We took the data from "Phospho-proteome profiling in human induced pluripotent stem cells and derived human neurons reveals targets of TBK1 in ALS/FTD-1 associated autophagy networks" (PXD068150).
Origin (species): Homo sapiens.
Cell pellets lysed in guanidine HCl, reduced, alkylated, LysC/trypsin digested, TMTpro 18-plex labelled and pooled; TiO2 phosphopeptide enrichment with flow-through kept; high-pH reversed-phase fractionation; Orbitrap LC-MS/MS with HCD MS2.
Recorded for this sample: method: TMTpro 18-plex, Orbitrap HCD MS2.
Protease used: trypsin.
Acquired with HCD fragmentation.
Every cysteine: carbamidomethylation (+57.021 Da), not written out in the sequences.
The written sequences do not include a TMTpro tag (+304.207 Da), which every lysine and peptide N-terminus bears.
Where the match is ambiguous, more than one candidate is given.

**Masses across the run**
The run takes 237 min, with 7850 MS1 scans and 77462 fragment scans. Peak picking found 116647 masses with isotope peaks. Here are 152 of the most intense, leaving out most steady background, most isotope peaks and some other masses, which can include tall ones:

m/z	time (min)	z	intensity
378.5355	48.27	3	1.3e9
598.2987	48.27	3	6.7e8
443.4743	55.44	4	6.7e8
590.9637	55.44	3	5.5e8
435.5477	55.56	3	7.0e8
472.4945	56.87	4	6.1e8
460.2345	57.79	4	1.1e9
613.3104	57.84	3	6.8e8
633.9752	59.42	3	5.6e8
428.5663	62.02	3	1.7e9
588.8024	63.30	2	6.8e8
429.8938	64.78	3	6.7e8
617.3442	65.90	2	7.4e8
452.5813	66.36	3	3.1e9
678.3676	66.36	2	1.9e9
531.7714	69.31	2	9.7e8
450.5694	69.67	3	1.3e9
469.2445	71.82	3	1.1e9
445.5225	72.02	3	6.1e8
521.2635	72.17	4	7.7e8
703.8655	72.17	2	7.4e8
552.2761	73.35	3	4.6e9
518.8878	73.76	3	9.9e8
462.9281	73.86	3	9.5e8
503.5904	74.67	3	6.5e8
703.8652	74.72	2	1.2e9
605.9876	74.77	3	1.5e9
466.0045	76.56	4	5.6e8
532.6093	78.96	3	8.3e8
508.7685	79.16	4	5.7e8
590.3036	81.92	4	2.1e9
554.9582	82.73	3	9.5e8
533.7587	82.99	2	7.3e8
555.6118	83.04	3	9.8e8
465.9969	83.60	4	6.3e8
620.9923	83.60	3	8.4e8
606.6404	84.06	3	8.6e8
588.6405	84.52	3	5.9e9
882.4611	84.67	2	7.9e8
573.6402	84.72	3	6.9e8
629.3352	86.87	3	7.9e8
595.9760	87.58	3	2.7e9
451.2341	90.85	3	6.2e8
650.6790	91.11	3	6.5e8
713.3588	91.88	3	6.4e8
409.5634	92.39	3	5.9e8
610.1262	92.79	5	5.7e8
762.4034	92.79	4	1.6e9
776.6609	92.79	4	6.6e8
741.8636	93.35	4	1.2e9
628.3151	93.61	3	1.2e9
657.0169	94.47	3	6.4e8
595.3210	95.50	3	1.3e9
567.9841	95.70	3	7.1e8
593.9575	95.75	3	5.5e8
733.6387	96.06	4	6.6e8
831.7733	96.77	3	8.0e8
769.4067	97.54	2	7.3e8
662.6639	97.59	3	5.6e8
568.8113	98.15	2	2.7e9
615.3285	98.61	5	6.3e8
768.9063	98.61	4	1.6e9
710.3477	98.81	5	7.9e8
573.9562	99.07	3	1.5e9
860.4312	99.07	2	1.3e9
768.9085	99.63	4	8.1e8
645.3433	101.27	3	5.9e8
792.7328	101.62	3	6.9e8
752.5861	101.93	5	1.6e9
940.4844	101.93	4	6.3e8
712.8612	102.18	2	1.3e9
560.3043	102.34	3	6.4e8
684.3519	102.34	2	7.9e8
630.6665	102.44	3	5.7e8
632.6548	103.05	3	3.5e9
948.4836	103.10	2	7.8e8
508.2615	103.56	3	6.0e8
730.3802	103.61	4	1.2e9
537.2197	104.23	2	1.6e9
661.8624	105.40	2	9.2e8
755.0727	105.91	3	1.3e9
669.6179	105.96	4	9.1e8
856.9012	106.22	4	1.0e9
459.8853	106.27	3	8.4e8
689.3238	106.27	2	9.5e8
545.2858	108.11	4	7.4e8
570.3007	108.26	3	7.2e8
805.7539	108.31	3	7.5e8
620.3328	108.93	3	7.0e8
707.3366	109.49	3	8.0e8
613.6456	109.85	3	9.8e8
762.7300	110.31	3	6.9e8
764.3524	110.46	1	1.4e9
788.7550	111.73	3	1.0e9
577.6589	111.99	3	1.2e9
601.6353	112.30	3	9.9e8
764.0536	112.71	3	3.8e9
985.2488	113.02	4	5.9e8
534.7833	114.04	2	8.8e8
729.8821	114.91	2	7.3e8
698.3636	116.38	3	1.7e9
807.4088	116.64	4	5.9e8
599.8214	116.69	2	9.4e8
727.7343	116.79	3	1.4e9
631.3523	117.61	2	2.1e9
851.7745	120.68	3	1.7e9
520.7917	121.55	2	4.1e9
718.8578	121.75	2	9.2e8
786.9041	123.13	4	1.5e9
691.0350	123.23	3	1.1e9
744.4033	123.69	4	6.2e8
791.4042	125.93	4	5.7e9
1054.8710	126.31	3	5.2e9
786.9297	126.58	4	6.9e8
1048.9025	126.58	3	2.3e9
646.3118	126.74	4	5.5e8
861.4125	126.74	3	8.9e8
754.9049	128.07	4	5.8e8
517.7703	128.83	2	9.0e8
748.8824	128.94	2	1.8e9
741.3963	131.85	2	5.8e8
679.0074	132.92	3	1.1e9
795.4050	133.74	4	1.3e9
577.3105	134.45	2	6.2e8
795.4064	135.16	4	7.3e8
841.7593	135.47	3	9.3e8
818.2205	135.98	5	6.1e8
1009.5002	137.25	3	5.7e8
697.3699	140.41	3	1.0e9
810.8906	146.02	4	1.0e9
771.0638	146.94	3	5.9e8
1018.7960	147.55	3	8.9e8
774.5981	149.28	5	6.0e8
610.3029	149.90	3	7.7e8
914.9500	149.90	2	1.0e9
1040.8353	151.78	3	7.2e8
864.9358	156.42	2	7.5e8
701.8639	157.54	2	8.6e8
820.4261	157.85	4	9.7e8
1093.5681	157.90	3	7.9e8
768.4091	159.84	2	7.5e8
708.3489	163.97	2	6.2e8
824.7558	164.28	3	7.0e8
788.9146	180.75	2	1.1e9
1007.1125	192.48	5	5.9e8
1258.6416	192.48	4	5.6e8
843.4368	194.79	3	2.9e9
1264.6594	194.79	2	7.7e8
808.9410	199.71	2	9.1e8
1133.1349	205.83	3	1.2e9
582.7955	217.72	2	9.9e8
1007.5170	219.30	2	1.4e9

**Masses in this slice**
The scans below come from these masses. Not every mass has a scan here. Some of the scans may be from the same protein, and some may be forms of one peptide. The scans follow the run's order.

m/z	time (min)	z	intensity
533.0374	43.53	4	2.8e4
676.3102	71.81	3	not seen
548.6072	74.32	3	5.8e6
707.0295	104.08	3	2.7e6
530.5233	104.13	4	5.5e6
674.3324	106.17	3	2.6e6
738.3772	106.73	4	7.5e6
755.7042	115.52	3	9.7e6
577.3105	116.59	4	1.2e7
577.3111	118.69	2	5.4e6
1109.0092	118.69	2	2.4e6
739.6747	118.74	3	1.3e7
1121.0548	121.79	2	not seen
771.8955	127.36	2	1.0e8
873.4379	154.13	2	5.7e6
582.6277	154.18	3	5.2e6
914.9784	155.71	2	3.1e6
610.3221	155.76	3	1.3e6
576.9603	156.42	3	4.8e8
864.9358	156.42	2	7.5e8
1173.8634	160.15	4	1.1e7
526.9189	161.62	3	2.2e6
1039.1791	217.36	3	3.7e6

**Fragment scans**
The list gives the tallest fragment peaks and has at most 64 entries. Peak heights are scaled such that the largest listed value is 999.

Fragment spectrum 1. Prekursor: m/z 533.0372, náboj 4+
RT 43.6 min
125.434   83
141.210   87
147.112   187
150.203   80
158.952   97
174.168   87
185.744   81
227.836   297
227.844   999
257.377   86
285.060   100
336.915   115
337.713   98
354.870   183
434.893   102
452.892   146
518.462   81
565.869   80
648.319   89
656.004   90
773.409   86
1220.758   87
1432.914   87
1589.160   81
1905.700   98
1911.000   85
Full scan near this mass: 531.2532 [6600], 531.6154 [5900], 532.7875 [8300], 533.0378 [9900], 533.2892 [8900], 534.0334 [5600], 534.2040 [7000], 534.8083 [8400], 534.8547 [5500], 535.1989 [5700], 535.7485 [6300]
Ranked matches: unidentified

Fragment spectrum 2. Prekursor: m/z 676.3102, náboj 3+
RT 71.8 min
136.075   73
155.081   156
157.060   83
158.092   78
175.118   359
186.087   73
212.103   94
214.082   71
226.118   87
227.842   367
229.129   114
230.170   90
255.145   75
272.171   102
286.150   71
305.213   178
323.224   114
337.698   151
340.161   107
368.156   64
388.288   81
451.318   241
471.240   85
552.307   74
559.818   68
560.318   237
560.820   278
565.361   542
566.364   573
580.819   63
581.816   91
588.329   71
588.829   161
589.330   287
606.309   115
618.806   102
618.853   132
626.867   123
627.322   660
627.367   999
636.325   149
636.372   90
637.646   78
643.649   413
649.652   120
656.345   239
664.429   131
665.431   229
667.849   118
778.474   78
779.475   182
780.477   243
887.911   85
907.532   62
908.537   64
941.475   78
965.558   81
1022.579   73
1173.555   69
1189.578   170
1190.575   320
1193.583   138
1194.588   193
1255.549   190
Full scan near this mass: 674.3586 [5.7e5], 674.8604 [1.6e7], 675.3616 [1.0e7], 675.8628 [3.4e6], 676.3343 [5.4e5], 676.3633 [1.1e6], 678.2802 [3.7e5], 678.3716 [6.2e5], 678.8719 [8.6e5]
Ranked matches:
1. SRGS[Phospho]PSSYNSSSSSPR (tentative, 55%)
Fragment matches: imm. Y 136.075; y1-NH3 158.092; y1 175.118; y2-NH3 255.145; y2 272.171; intact tag 305.213; b4-H3PO4 2+ 337.698; prec-H3PO4 3+ 643.649; y12 1255.549

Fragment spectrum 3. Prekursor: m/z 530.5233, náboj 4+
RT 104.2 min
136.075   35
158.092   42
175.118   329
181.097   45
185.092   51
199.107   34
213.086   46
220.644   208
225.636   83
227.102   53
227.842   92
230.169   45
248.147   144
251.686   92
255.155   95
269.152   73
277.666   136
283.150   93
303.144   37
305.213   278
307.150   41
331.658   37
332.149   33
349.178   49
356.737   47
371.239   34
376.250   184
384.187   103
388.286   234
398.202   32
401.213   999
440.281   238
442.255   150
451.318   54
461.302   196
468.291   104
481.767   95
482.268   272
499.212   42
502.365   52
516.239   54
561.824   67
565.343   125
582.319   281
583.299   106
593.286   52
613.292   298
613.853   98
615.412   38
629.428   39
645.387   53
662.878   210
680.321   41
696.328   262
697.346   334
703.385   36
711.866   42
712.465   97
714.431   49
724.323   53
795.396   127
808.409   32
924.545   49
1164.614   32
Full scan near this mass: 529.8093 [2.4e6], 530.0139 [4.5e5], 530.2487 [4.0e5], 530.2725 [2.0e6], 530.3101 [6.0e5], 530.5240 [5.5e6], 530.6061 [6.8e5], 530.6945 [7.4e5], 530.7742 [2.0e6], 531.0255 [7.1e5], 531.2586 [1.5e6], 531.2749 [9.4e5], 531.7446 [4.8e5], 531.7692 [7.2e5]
Ranked matches:
1. NYDPKVT[Phospho]PDPER (confident, 99%)
Fragment matches: imm. Y 136.075; y1-NH3 158.092; y1 175.118; int(DP-CO) 185.092; int(PE-CO) 199.107; int(DP) 213.086; int(PE) 227.102; intact tag 305.213; y5 2+ 307.150; y3-NH3 384.187; y7-H3PO4 2+ 398.202; y3 401.213; y4-NH3 499.212; y4 516.239; b2 582.319; y5 613.292; b5 2+ 613.853; int(PKV) 629.428; int(DPK) 645.387; y9-H3PO4 2+ 662.878; b3-NH3 680.321; y6-H3PO4 696.328; b3 697.346; y9 2+ 711.866; y7-H3PO4 795.396

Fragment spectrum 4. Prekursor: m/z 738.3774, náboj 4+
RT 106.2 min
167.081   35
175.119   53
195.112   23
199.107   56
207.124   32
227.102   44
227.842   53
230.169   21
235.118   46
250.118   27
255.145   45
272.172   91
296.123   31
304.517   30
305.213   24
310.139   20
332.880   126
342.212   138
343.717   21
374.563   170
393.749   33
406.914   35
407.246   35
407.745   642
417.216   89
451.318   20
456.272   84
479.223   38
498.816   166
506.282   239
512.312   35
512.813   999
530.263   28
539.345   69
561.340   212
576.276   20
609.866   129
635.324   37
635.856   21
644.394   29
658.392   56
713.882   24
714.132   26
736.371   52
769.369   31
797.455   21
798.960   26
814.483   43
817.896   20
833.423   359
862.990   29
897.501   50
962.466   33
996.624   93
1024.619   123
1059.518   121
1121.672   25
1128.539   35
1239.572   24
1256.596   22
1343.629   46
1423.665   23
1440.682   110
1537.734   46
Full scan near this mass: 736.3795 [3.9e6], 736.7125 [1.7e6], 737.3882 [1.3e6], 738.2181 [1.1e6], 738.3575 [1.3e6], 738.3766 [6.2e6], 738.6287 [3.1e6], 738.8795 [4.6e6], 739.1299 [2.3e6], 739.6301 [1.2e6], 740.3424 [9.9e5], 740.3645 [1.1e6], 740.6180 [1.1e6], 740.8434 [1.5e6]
Ranked matches:
1. RPGAQPLPPPPPSQS[Phospho]PEPTEPHPR (confident, 99%)
Fragment matches: y1 175.119; int(PP) 195.112; int(PT) 199.107; int(PH-CO) 207.124; int(PE) 227.102; int(PH) 235.118; y2-NH3 255.145; y2 272.172; intact tag 305.213; b4 2+ 343.717; b5 2+ 407.745; y7 2+ 417.216; b6 2+ 456.272; y4 506.282; b7 2+ 512.813; y9 2+ 530.263; b8 2+ 561.340; b9 2+ 609.866; y5 635.324; b10 2+ 658.392; prec-H3PO4 4+ 713.882; prec-H3PO4 4+ M+1 714.132; y6 736.371; y14-H3PO4 2+ 769.369; b5-NH3 797.455; b13 2+ 798.960; b5 814.483; y15-H3PO4 2+ 817.896; y7 833.423; b14 2+ 862.990; b15-H3PO4 2+ 897.501; y8 962.466; a7 996.624; b7 1024.619; y9 1059.518; b8 1121.672; y10-H3PO4 1128.539; y11-H3PO4 1256.596; y12-H3PO4 1343.629; y13-H3PO4 1440.682; y14-H3PO4 1537.734

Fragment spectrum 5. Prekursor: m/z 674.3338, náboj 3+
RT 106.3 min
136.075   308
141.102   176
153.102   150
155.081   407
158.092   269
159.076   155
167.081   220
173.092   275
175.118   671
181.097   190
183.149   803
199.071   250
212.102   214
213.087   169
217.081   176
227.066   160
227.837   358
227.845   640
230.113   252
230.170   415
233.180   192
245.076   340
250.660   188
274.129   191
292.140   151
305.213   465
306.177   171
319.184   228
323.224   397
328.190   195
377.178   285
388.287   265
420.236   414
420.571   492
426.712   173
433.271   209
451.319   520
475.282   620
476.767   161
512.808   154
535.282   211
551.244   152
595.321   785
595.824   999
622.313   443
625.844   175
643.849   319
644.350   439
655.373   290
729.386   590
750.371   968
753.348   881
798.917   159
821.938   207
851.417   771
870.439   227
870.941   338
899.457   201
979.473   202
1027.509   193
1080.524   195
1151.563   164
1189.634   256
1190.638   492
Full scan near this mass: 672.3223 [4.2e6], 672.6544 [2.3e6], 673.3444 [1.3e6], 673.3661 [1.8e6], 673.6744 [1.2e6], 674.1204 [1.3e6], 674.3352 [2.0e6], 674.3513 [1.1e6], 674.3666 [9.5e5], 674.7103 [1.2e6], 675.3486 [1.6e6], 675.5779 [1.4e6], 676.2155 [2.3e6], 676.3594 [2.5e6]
Ranked matches:
1. TS[Phospho]PTVATQTGASATSTR (fairly confident, 85%)
2. T[Phospho]SPTVATQTGASATSTR (doubtful, 10%)
Same sequence; the site is what is uncertain.
Fragment matches under the best match: y1-NH3 158.092; y1 175.118; int(TGA-H2O) 212.102; int(TGA) 230.113; intact tag 305.213; b2-H3PO4 475.282; y5 535.282; y6 622.313; y8 750.371; b4-H2O 753.348; y9 851.417; y10 979.473; y11 1080.524; y12 1151.563

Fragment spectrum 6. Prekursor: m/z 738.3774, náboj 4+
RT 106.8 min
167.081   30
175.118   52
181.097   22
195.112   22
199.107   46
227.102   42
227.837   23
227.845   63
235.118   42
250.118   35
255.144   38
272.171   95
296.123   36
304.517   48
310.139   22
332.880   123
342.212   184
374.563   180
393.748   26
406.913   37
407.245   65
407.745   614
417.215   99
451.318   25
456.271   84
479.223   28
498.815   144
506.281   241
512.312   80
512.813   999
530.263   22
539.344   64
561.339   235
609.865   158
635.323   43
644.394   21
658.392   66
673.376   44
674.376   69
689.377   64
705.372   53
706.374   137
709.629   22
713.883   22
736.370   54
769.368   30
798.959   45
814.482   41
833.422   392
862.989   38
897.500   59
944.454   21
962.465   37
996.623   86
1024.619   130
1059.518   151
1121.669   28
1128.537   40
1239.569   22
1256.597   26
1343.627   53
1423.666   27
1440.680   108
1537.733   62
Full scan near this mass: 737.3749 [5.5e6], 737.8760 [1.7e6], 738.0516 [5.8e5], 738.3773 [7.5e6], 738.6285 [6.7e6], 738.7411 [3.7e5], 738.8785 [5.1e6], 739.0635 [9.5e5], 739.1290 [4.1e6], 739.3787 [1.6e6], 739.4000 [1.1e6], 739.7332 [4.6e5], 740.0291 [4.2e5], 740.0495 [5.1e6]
Same precursor as scan 4. Shared peaks include scan 4's y4, y5, y6, y7, y7 2+, y8, y9 and y9 2+.
Ranked matches:
1. RPGAQPLPPPPPSQS[Phospho]PEPTEPHPR (confident, 98%)
Fragment matches: y1 175.118; int(PT-H2O) 181.097; int(PP) 195.112; int(PT) 199.107; int(PE) 227.102; int(PH) 235.118; y2-NH3 255.144; y2 272.171; b5 2+ 407.745; y7 2+ 417.215; b6 2+ 456.271; y4 506.281; b7 2+ 512.813; y9 2+ 530.263; b8 2+ 561.339; b9 2+ 609.865; y5 635.323; b10 2+ 658.392; prec-H3PO4 4+ 713.883; y6 736.370; y14-H3PO4 2+ 769.368; b13 2+ 798.959; b5 814.482; y7 833.422; b14 2+ 862.989; b15-H3PO4 2+ 897.500; y8-H2O 944.454; y8 962.465; a7 996.623; b7 1024.619; y9 1059.518; b8 1121.669; y10-H3PO4 1128.537; y11-H3PO4 1256.597; y12-H3PO4 1343.627; y13-H3PO4 1440.680; y14-H3PO4 1537.733

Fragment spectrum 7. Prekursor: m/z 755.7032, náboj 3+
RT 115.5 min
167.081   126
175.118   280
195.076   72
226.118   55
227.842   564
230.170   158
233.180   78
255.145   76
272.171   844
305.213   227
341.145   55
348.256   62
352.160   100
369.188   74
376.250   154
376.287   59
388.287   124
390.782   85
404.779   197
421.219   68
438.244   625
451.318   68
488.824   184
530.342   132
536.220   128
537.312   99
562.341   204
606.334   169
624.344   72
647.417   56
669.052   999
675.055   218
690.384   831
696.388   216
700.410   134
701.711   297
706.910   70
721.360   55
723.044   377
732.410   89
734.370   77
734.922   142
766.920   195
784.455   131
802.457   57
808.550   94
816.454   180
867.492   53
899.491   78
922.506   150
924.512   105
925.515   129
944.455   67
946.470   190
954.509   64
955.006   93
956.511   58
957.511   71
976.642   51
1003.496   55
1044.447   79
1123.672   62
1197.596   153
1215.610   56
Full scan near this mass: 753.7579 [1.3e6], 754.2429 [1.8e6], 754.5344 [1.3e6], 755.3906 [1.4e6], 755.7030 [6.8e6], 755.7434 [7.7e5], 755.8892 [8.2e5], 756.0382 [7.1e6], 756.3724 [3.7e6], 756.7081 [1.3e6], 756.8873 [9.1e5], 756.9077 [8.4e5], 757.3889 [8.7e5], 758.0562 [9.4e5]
Ranked matches:
1. AKPAM[Oxidation]PQDS[Phospho]VPS[Phospho]PR (confident, 99%)
Fragment matches: y1 175.118; y2-NH3 255.145; y2 272.171; intact tag 305.213; int(PQD) 341.145; a1 348.256; b1 376.250; b2 2+ 404.779; y4-H3PO4 438.244; b4 2+ 488.824; y4 536.220; y5-H3PO4 537.312; b5 2+ 562.341; prec-H3PO4 3+ 723.044; b8 2+ 732.410; prec-CH4SO 3+ 734.370; b9-H3PO4 2+ 766.920; b2 808.550; b10-H3PO4 2+ 816.454; b4 976.642; y9-H3PO4 1044.447; b5 1123.672

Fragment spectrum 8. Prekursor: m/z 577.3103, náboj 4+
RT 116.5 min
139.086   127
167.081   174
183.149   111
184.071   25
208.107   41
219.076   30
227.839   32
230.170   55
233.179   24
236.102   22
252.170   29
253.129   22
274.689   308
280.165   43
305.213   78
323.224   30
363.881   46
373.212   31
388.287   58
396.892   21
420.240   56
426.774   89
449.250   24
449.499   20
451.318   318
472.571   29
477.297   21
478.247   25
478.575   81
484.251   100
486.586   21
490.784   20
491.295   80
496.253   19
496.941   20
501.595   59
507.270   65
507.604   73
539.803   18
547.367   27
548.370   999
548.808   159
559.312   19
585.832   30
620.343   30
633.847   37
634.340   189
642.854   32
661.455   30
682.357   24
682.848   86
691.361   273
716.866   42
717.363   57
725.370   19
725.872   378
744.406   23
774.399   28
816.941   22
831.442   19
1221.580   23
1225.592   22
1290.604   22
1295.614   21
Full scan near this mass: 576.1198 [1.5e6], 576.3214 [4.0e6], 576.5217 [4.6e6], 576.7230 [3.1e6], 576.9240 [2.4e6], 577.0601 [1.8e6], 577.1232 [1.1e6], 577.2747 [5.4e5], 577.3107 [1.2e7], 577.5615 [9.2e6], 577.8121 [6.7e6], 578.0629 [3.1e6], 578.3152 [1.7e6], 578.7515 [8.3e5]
Ranked matches:
1. DKEN[Deamidated]GNNS[Phospho]PLPK (fairly confident, 85%)
Fragment matches: y2 2+ 274.689; intact tag 305.213; b1 420.240; b2 2+ 426.774; y1 451.318; b3 2+ 491.295; b4-H2O 2+ 539.803; y2 548.370; b4 2+ 548.808; b6 2+ 634.340; y3 661.455; b7-H2O 2+ 682.357; b7-NH3 2+ 682.848; b7 2+ 691.361; b8-H3PO4 2+ 725.872; b9-H3PO4 2+ 774.399

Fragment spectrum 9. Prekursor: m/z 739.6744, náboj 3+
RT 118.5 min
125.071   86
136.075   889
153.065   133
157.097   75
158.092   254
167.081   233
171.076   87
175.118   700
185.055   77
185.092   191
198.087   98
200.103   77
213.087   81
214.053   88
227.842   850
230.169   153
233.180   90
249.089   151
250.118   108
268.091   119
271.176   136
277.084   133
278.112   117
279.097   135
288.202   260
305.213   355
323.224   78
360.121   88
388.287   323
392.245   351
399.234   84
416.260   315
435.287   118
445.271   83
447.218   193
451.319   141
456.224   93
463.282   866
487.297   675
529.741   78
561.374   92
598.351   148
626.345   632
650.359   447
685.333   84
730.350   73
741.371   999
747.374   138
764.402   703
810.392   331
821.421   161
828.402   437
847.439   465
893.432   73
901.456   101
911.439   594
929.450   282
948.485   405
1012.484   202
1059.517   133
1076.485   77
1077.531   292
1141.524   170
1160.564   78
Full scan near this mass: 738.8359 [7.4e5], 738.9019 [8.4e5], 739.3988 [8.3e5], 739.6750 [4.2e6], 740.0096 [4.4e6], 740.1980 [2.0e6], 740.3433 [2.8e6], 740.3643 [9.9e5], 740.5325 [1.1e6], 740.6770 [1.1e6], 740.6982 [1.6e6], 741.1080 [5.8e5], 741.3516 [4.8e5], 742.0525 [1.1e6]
Ranked matches:
1. SAYDSTM[Oxidation]ETM[Oxidation]NYAQIR (confident, 99%)
Fragment matches: imm. Y 136.075; y1-NH3 158.092; y1 175.118; int(AQ) 200.103; int(TM[Oxidation]) 249.089; int(NY-CO) 250.118; y2-NH3 271.176; int(M[Oxidation]E) 277.084; int(NY) 278.112; int(YD) 279.097; y2 288.202; intact tag 305.213; b1 392.245; y3-NH3 399.234; y3 416.260; a2 435.287; b2-H2O 445.271; y7 2+ 456.224; b2 463.282; y4 487.297; a3 598.351; b3 626.345; y5 650.359; b4 741.371; y6-NH3 747.374; y6 764.402; b5-H2O 810.392; b5 828.402; y7-CH4SO 847.439; a6 901.456; y7 911.439; b6 929.450; y8-CH4SO 948.485; y8 1012.484; b7 1076.485; y9-CH4SO 1077.531; y9 1141.524

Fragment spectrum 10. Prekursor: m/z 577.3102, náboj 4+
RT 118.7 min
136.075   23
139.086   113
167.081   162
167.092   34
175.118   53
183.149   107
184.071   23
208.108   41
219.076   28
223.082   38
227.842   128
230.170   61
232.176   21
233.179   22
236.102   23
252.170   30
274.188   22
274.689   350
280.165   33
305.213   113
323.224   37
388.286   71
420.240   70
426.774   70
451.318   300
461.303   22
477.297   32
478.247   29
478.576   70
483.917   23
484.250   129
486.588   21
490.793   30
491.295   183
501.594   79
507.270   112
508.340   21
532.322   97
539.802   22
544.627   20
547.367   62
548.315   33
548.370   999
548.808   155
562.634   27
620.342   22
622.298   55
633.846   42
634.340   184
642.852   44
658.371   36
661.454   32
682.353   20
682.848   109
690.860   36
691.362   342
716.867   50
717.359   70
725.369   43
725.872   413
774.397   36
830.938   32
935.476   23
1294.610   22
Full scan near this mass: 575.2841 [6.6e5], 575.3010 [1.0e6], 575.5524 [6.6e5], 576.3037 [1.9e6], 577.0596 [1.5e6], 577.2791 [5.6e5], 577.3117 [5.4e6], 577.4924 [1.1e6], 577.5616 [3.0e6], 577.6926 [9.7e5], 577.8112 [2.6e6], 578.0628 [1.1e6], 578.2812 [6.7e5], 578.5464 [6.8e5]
The same precursor as scan 8, but 2 min later. Recurring here: scan 8's b3 2+, b4 2+, b6 2+, b7 2+, y1, y2, y2 2+ and y3.
Ranked matches:
1. DKEN[Deamidated]GNNS[Phospho]PLPK (leaning, 75%)
2. DKENGNN[Deamidated]S[Phospho]PLPK (doubtful, 10%)
3. DKENGN[Deamidated]NS[Phospho]PLPK (doubtful, 10%)
Fragment matches under the best match: y2 2+ 274.689; intact tag 305.213; b1 420.240; b2 2+ 426.774; y1 451.318; b3 2+ 491.295; b4-H2O 2+ 539.802; y2 548.370; b4 2+ 548.808; b6 2+ 634.340; y3 661.454; b7-H2O 2+ 682.353; b7-NH3 2+ 682.848; b7 2+ 691.362; b8-H3PO4 2+ 725.872; b9-H3PO4 2+ 774.397; b10-H3PO4 2+ 830.938; y11-NH3 2+ 935.476

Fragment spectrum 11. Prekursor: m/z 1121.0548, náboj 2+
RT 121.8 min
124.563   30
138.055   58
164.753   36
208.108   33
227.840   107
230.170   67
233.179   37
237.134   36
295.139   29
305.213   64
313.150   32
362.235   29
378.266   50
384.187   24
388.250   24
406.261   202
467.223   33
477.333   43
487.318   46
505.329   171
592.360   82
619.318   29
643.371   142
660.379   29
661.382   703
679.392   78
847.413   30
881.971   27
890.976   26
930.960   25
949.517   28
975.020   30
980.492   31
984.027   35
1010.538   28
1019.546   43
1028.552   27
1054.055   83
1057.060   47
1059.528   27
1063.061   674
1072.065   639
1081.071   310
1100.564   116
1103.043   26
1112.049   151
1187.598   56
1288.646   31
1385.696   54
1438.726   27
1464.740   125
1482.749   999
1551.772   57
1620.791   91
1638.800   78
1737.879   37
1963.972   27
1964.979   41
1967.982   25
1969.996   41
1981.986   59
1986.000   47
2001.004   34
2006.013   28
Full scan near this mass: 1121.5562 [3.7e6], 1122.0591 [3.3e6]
Ranked matches:
1. TVSS[Phospho]PPTSPRPGSAATVSAS (confident, 99%)
Fragment matches: intact tag 305.213; int(PGSA) 313.150; a1 378.266; int(PGSAA) 384.187; b1 406.261; a2 477.333; b2-H2O 487.318; b2 505.329; b3 592.360; b4-H3PO4 661.382; y10 847.413; b16-H3PO4 2+ 890.976; b16-H2O 2+ 930.960; b17-H2O 2+ 980.492; b18-H3PO4 2+ 984.027; b19-H3PO4 2+ 1019.546; b19-H2O 2+ 1059.528; prec-H3PO4 2+ 1072.065; y12 1100.564; prec-H2O 2+ 1112.049; y13 1187.598; y14 1288.646; y15 1385.696; y16-H2O 1464.740; y16 1482.749; y17-H3PO4 1551.772; y18-H3PO4 1638.800; y19-H3PO4 1737.879

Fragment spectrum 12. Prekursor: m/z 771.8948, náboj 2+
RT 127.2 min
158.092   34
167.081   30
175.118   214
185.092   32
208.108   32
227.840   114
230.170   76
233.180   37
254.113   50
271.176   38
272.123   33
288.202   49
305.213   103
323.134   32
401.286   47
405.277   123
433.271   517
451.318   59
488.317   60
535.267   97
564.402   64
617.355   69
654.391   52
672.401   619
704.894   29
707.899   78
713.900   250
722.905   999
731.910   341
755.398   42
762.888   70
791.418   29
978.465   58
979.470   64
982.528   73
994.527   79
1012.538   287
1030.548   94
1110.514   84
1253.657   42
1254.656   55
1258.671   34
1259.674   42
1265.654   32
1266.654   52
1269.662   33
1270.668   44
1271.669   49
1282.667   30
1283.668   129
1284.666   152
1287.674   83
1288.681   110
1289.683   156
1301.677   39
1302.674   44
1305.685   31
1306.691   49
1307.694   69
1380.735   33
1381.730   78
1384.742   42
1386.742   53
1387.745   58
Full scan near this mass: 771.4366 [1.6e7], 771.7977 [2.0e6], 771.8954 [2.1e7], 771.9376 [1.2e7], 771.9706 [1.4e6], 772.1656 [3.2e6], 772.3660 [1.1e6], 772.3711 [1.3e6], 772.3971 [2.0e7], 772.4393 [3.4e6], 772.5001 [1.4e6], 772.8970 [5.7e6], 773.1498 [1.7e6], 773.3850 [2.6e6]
Ranked matches:
1. QPSSS[Phospho]PSSIIR (leaning, 80%)
2. QPSS[Phospho]SPSSIIR (doubtful, 15%)
Same sequence; the site is what is uncertain.
Fragment matches under the best match: y1-NH3 158.092; int(PS-H2O) 167.081; y1 175.118; int(PS) 185.092; int(PSS-H2O) 254.113; y2-NH3 271.176; int(PSS) 272.123; y2 288.202; intact tag 305.213; y3 401.286; a1 405.277; b1 433.271; y4 488.317; b3 617.355; y6-H2O 654.391; y6 672.401; prec-H3PO4 2+ 722.905; prec-H2O 2+ 762.888; y10-H3PO4 1012.538; y10 1110.514

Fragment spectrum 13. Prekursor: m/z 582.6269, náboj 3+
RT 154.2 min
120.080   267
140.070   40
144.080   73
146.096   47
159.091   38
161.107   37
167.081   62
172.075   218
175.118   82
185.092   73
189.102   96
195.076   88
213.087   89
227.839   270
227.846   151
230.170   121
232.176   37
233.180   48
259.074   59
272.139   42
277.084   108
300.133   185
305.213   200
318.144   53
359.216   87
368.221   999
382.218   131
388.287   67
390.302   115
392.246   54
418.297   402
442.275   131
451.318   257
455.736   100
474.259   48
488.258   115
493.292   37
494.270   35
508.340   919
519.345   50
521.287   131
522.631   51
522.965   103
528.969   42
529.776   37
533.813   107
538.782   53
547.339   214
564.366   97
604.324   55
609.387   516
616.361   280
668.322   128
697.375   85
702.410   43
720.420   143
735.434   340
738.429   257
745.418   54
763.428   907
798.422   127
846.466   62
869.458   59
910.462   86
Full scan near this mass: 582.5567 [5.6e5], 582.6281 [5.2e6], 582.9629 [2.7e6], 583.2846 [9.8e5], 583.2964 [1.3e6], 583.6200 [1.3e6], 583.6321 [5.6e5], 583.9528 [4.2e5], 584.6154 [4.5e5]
Ranked matches:
1. LES[Phospho]FM[Oxidation]ETGK (confident, 99%)
Fragment matches: imm. F 120.080; int(M[Oxidation]E-H2O) 259.074; int(M[Oxidation]E) 277.084; intact tag 305.213; a1 390.302; b1 418.297; y1 451.318; y2 508.340; a2 519.345; b2 547.339; y3 609.387; b3-H3PO4 616.361; y4-H2O 720.420; y4 738.429; b4-H3PO4 763.428; b5-H3PO4 910.462

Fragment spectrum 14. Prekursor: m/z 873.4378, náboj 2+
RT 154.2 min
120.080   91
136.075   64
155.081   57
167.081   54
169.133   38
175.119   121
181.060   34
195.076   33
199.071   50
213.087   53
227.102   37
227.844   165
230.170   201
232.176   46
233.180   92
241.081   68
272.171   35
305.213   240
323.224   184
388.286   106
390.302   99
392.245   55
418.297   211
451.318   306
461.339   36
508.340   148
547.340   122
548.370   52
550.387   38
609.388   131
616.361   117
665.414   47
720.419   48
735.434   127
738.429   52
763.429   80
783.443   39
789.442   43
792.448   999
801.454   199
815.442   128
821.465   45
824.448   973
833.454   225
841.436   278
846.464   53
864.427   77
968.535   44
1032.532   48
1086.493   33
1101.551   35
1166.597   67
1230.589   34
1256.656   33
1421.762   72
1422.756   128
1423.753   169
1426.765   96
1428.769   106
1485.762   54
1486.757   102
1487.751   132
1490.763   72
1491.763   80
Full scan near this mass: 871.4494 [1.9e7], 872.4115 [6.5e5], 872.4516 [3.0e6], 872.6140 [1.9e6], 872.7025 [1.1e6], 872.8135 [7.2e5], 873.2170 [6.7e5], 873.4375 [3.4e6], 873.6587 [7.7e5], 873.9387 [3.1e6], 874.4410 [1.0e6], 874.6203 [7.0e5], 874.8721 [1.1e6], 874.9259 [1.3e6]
Same neutral mass as scan 13, in a different charge state and at about the same time. Recurring here: that scan's b1, b2, y1, y2, y3 and y4.
Ranked matches:
1. LES[Phospho]FM[Oxidation]ETGK (confident, 99%)
Fragment matches: imm. F 120.080; intact tag 305.213; a1 390.302; b1 418.297; y1 451.318; y2 508.340; b2 547.340; y3 609.388; b3-H3PO4 616.361; y4-H2O 720.419; y4 738.429; b4-H3PO4 763.429; y5-CH4SO 821.465; prec-H3PO4 2+ 824.448; prec-CH4SO 2+ 841.436; prec-H2O 2+ 864.427; y6-CH4SO 968.535; y6 1032.532; y7-H3PO4 1101.551; y8-H3PO4 1230.589

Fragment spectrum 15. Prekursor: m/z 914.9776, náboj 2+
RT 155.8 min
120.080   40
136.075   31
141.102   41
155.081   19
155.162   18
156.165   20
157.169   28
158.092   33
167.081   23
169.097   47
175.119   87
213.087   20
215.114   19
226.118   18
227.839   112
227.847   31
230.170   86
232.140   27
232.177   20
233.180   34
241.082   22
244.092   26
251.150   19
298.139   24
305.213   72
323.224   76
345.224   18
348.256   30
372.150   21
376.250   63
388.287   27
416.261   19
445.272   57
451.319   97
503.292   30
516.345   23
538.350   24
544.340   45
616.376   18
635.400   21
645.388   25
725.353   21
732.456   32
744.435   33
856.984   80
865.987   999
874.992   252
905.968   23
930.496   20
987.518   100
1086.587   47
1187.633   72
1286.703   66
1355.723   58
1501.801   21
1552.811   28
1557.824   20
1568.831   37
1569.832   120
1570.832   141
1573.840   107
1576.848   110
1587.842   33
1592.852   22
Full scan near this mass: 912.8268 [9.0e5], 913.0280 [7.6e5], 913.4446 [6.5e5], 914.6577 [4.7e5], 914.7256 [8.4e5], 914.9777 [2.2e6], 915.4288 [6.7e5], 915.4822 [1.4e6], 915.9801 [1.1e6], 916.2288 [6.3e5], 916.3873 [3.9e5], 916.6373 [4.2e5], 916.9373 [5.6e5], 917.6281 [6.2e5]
Ranked matches:
1. AS[Phospho]VTVGGEQISAIGR (confident, 99%)
Fragment matches: y1-NH3 158.092; y1 175.119; y2-NH3 215.114; y2 232.140; int(GGE) 244.092; intact tag 305.213; y3 345.224; a1 348.256; int(GGEQ) 372.150; b1 376.250; y4 416.261; b2-H3PO4 445.272; y5 503.292; b3-H3PO4 544.340; y6 616.376; b4-H3PO4 645.388; b4-H2O 725.353; y7 744.435; prec-H3PO4 2+ 865.987; prec-H2O 2+ 905.968; y9 930.496; y10 987.518; y11 1086.587; y12 1187.633; y13 1286.703; y14-H3PO4 1355.723

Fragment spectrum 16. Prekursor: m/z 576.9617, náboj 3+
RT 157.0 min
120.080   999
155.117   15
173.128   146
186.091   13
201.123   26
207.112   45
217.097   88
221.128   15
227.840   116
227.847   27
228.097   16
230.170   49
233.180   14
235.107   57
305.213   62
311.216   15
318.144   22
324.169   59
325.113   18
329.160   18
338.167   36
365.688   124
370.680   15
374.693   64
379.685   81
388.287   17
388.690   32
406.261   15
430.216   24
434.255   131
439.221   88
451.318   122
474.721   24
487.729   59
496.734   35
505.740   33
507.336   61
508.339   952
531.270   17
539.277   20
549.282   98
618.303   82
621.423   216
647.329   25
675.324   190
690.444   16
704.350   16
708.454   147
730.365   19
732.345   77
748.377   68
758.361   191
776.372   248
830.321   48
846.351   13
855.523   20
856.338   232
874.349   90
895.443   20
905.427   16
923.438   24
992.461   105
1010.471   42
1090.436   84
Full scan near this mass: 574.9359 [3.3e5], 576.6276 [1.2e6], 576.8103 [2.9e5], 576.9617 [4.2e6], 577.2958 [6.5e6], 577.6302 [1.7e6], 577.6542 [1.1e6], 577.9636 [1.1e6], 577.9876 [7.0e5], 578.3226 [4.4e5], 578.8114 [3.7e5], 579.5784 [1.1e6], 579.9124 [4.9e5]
Ranked matches:
1. EDS[Phospho]GTFSLGK (confident, 99%)
Fragment matches: imm. F 120.080; int(SL-CO) 173.128; int(SL) 201.123; int(FS-CO) 207.112; int(FS-H2O) 217.097; int(FS) 235.107; intact tag 305.213; y3 2+ 311.216; a1 406.261; b1 434.255; y1 451.318; y2 508.339; b2-H2O 531.270; b2 549.282; b3-H3PO4 618.303; y3 621.423; b4-H3PO4 675.324; y4-H2O 690.444; y4 708.454; b5-H3PO4 776.372; a5 846.351; y5 855.523; b5-H2O 856.338; b5 874.349; b6-H3PO4 923.438; b7-H3PO4 1010.471; b7-H2O 1090.436

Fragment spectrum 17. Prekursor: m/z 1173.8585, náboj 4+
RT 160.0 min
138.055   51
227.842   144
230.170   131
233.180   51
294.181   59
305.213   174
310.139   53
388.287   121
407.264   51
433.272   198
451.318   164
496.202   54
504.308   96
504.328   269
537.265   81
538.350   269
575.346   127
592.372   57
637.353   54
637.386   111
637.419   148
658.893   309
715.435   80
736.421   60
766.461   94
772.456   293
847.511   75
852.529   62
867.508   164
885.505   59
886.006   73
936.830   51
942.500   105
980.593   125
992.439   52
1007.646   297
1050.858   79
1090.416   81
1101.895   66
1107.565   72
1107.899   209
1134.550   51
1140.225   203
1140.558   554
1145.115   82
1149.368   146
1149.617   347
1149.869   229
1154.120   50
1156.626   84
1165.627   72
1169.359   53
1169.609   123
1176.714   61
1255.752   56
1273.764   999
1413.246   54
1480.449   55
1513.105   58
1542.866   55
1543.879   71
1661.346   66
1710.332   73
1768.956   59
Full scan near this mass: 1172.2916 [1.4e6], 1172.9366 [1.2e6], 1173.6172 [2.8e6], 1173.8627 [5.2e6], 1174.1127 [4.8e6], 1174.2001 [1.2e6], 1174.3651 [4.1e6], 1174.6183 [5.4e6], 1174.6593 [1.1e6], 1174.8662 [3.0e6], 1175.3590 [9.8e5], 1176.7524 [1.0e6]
Ranked matches:
1. QAAKPPDLNPETEESIPSRSS[Phospho]PEGPDPPVLTEVSK with an M+1 precursor (tentative, 55%)
2. QAAKPPDLNPETEES[Phospho]IPSRSSPEGPDPPVLTEVSK with an M+1 precursor (doubtful, 15%)
3. QAAKPPDLNPETEESIPS[Phospho]RSSPEGPDPPVLTEVSK with an M+1 precursor (doubtful, 10%)
4. QAAKPPDLNPETEESIPSRS[Phospho]SPEGPDPPVLTEVSK with an M+1 precursor (doubtful, 10%)
Same sequence; the site is what is uncertain.
Fragment matches under the best match: int(PPV) 294.181; intact tag 305.213; int(PPD) 310.139; int(PPVL) 407.264; b1 433.272; y1 451.318; int(PEGPD) 496.202; b2 504.308; b4 2+ 504.328; int(PPDLN) 537.265; y2 538.350; b3 575.346; b6-H2O 2+ 592.372; int(PPVLTE) 637.353; y9 2+ 637.386; y3 637.419; b7 2+ 658.893; b8 2+ 715.435; y4 766.461; b9 2+ 772.456; y5 867.508; b11 2+ 885.505; b11 2+ M+1 886.006; y6 980.593; b4 1007.646; b26 3+ 1140.225; b26 3+ M+1 1140.558; prec-NH3 4+ 1169.359; prec-NH3 4+ M+1 1169.609; y8 1176.714; y9-H2O 1255.752; y9 1273.764; b21-H3PO4 2+ 1413.246; y12 1542.866; y12 M+1 1543.879; y14 1768.956

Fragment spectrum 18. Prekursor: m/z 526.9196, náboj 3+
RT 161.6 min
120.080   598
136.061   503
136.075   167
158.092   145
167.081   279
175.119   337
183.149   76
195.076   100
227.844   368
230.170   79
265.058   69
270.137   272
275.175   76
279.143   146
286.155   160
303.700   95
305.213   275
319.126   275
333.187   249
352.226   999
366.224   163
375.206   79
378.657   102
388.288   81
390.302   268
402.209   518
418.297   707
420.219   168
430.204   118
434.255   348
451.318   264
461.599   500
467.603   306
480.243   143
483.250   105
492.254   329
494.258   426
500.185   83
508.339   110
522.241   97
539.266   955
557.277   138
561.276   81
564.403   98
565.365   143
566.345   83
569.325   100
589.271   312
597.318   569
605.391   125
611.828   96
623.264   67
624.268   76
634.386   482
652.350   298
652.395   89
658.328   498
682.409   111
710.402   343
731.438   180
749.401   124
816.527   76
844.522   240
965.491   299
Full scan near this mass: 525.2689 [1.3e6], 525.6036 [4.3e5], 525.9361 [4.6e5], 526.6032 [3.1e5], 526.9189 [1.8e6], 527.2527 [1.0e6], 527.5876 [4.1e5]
Ranked matches:
1. LFS[Phospho]PLHS[Phospho]GTR (confident, 99%)
Fragment matches: imm. F 120.080; y1-NH3 158.092; y1 175.119; int(S[Phospho]P) 265.058; y5-H3PO4 2+ 270.137; intact tag 305.213; y5 2+ 319.126; y3 333.187; y7-H3PO4 2+ 375.206; a1 390.302; y4-H3PO4 402.209; b1 418.297; prec-H3PO4 3+ 494.258; y4 500.185; y5-H3PO4 539.266; b2 565.365; b3-H3PO4 634.386; y6-H3PO4 652.350; b4-H3PO4 731.438; y7-H3PO4 749.401; b5-H3PO4 844.522

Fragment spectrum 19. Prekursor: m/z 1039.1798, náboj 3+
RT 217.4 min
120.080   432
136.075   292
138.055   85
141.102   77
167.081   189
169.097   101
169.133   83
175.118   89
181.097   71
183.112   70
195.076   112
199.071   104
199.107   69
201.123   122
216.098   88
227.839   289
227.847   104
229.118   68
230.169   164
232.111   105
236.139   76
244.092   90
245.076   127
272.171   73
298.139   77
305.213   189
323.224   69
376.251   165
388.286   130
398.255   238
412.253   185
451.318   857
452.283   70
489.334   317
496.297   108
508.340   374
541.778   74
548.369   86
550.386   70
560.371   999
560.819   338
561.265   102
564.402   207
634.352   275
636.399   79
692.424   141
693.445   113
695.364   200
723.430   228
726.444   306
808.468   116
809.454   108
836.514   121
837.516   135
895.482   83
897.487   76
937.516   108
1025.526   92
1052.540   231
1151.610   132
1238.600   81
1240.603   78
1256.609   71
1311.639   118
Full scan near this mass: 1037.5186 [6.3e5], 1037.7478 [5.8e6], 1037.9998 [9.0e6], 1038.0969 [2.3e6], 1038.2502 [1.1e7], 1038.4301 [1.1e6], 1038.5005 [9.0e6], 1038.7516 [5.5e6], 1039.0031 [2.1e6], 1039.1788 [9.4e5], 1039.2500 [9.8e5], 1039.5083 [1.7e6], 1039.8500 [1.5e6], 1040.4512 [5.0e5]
Ranked matches:
1. ALAPS[Phospho]PPAEFIYYCVDEDELK (confident, 99%)
Fragment matches: imm. F 120.080; imm. Y 136.075; int(AP-CO) 141.102; int(AP) 169.097; int(DE) 245.076; int(PAE) 298.139; intact tag 305.213; b1 376.251; y1 451.318; b2 489.334; b3 560.371; y2 564.402; y3 693.445; b5-H3PO4 726.444; y4 808.468; y5 937.516; y6 1052.540; y7 1151.610; y8 1311.639

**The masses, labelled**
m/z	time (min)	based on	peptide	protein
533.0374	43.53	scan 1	unassigned	-
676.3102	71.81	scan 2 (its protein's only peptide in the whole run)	SRGS[Phospho]PSSYNSSSSSPR (uncertain)	EPN3, if the peptide is right (rests on one peptide)
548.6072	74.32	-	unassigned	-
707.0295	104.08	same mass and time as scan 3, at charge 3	NYDPKVT[Phospho]PDPER	SRP72
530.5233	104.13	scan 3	NYDPKVT[Phospho]PDPER	SRP72
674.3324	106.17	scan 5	TS[Phospho]PTVATQTGASATSTR (site uncertain)	FAM117B
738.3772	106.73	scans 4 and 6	RPGAQPLPPPPPSQS[Phospho]PEPTEPHPR	MBD1 (or a close relative)
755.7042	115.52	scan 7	AKPAM[Oxidation]PQDS[Phospho]VPS[Phospho]PR	ACLY
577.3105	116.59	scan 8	DKEN[Deamidated]GNNS[Phospho]PLPK	FAM117B
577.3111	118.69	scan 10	DKEN[Deamidated]GNNS[Phospho]PLPK (uncertain)	FAM117B
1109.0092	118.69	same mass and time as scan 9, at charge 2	SAYDSTM[Oxidation]ETM[Oxidation]NYAQIR	ACLY
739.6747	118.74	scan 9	SAYDSTM[Oxidation]ETM[Oxidation]NYAQIR	ACLY
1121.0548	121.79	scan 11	TVSS[Phospho]PPTSPRPGSAATVSAS	SRP72
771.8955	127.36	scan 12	QPSSS[Phospho]PSSIIR (site uncertain)	FAM117B
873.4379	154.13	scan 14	LES[Phospho]FM[Oxidation]ETGK	PRKRA
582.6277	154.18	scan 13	LES[Phospho]FM[Oxidation]ETGK	PRKRA
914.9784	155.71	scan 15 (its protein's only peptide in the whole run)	AS[Phospho]VTVGGEQISAIGR	DTD1 (rests on one peptide)
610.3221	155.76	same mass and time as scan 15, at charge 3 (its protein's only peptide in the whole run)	AS[Phospho]VTVGGEQISAIGR	DTD1 (rests on one peptide)
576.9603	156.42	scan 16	EDS[Phospho]GTFSLGK	PRKRA
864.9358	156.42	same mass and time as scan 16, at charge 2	EDS[Phospho]GTFSLGK	PRKRA
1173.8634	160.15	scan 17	QAAKPPDLNPETEESIPSRSS[Phospho]PEGPDPPVLTEVSK with an M+1 precursor (site uncertain)	KMT2A
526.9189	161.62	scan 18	LFS[Phospho]PLHS[Phospho]GTR	KMT2A
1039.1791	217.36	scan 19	ALAPS[Phospho]PPAEFIYYCVDEDELK	MBD1 (or a close relative)

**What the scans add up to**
- Scans 3 and 11: 2 peptides of Signal recognition particle subunit SRP72 (SRP72, O76094). These scans cover residues 565-576 and 618-637 of its 671 residues.
- Scans 4, 6 and 19: 2 peptides of Isoform 4 of Methyl-CpG-binding domain protein 1 (MBD1, Q9UIS9-4). These scans cover residues 283-327 of its 503 residues. Each could also come from a close relative.
- Scans 5, 8, 10 and 12: 3 peptides of Protein FAM117B (FAM117B, Q6P1L5). These scans cover residues 105-121, 206-216 and 442-453 of its 589 residues.
- Scans 7 and 9: 2 peptides of ATP-citrate synthase (ACLY, P53396). These scans cover residues 470-483 and 577-592 of its 1101 residues.
- Scans 13, 14 and 16: 2 peptides of Interferon-inducible double-stranded RNA-dependent protein kinase activator A (PRKRA, O75569). These scans cover residues 16-25 and 165-173 of its 313 residues.
- Scans 17 and 18: 2 peptides of Histone-lysine N-methyltransferase 2A (KMT2A, Q03164). These scans cover residues 678-687 and 1665-1699 of its 3969 residues.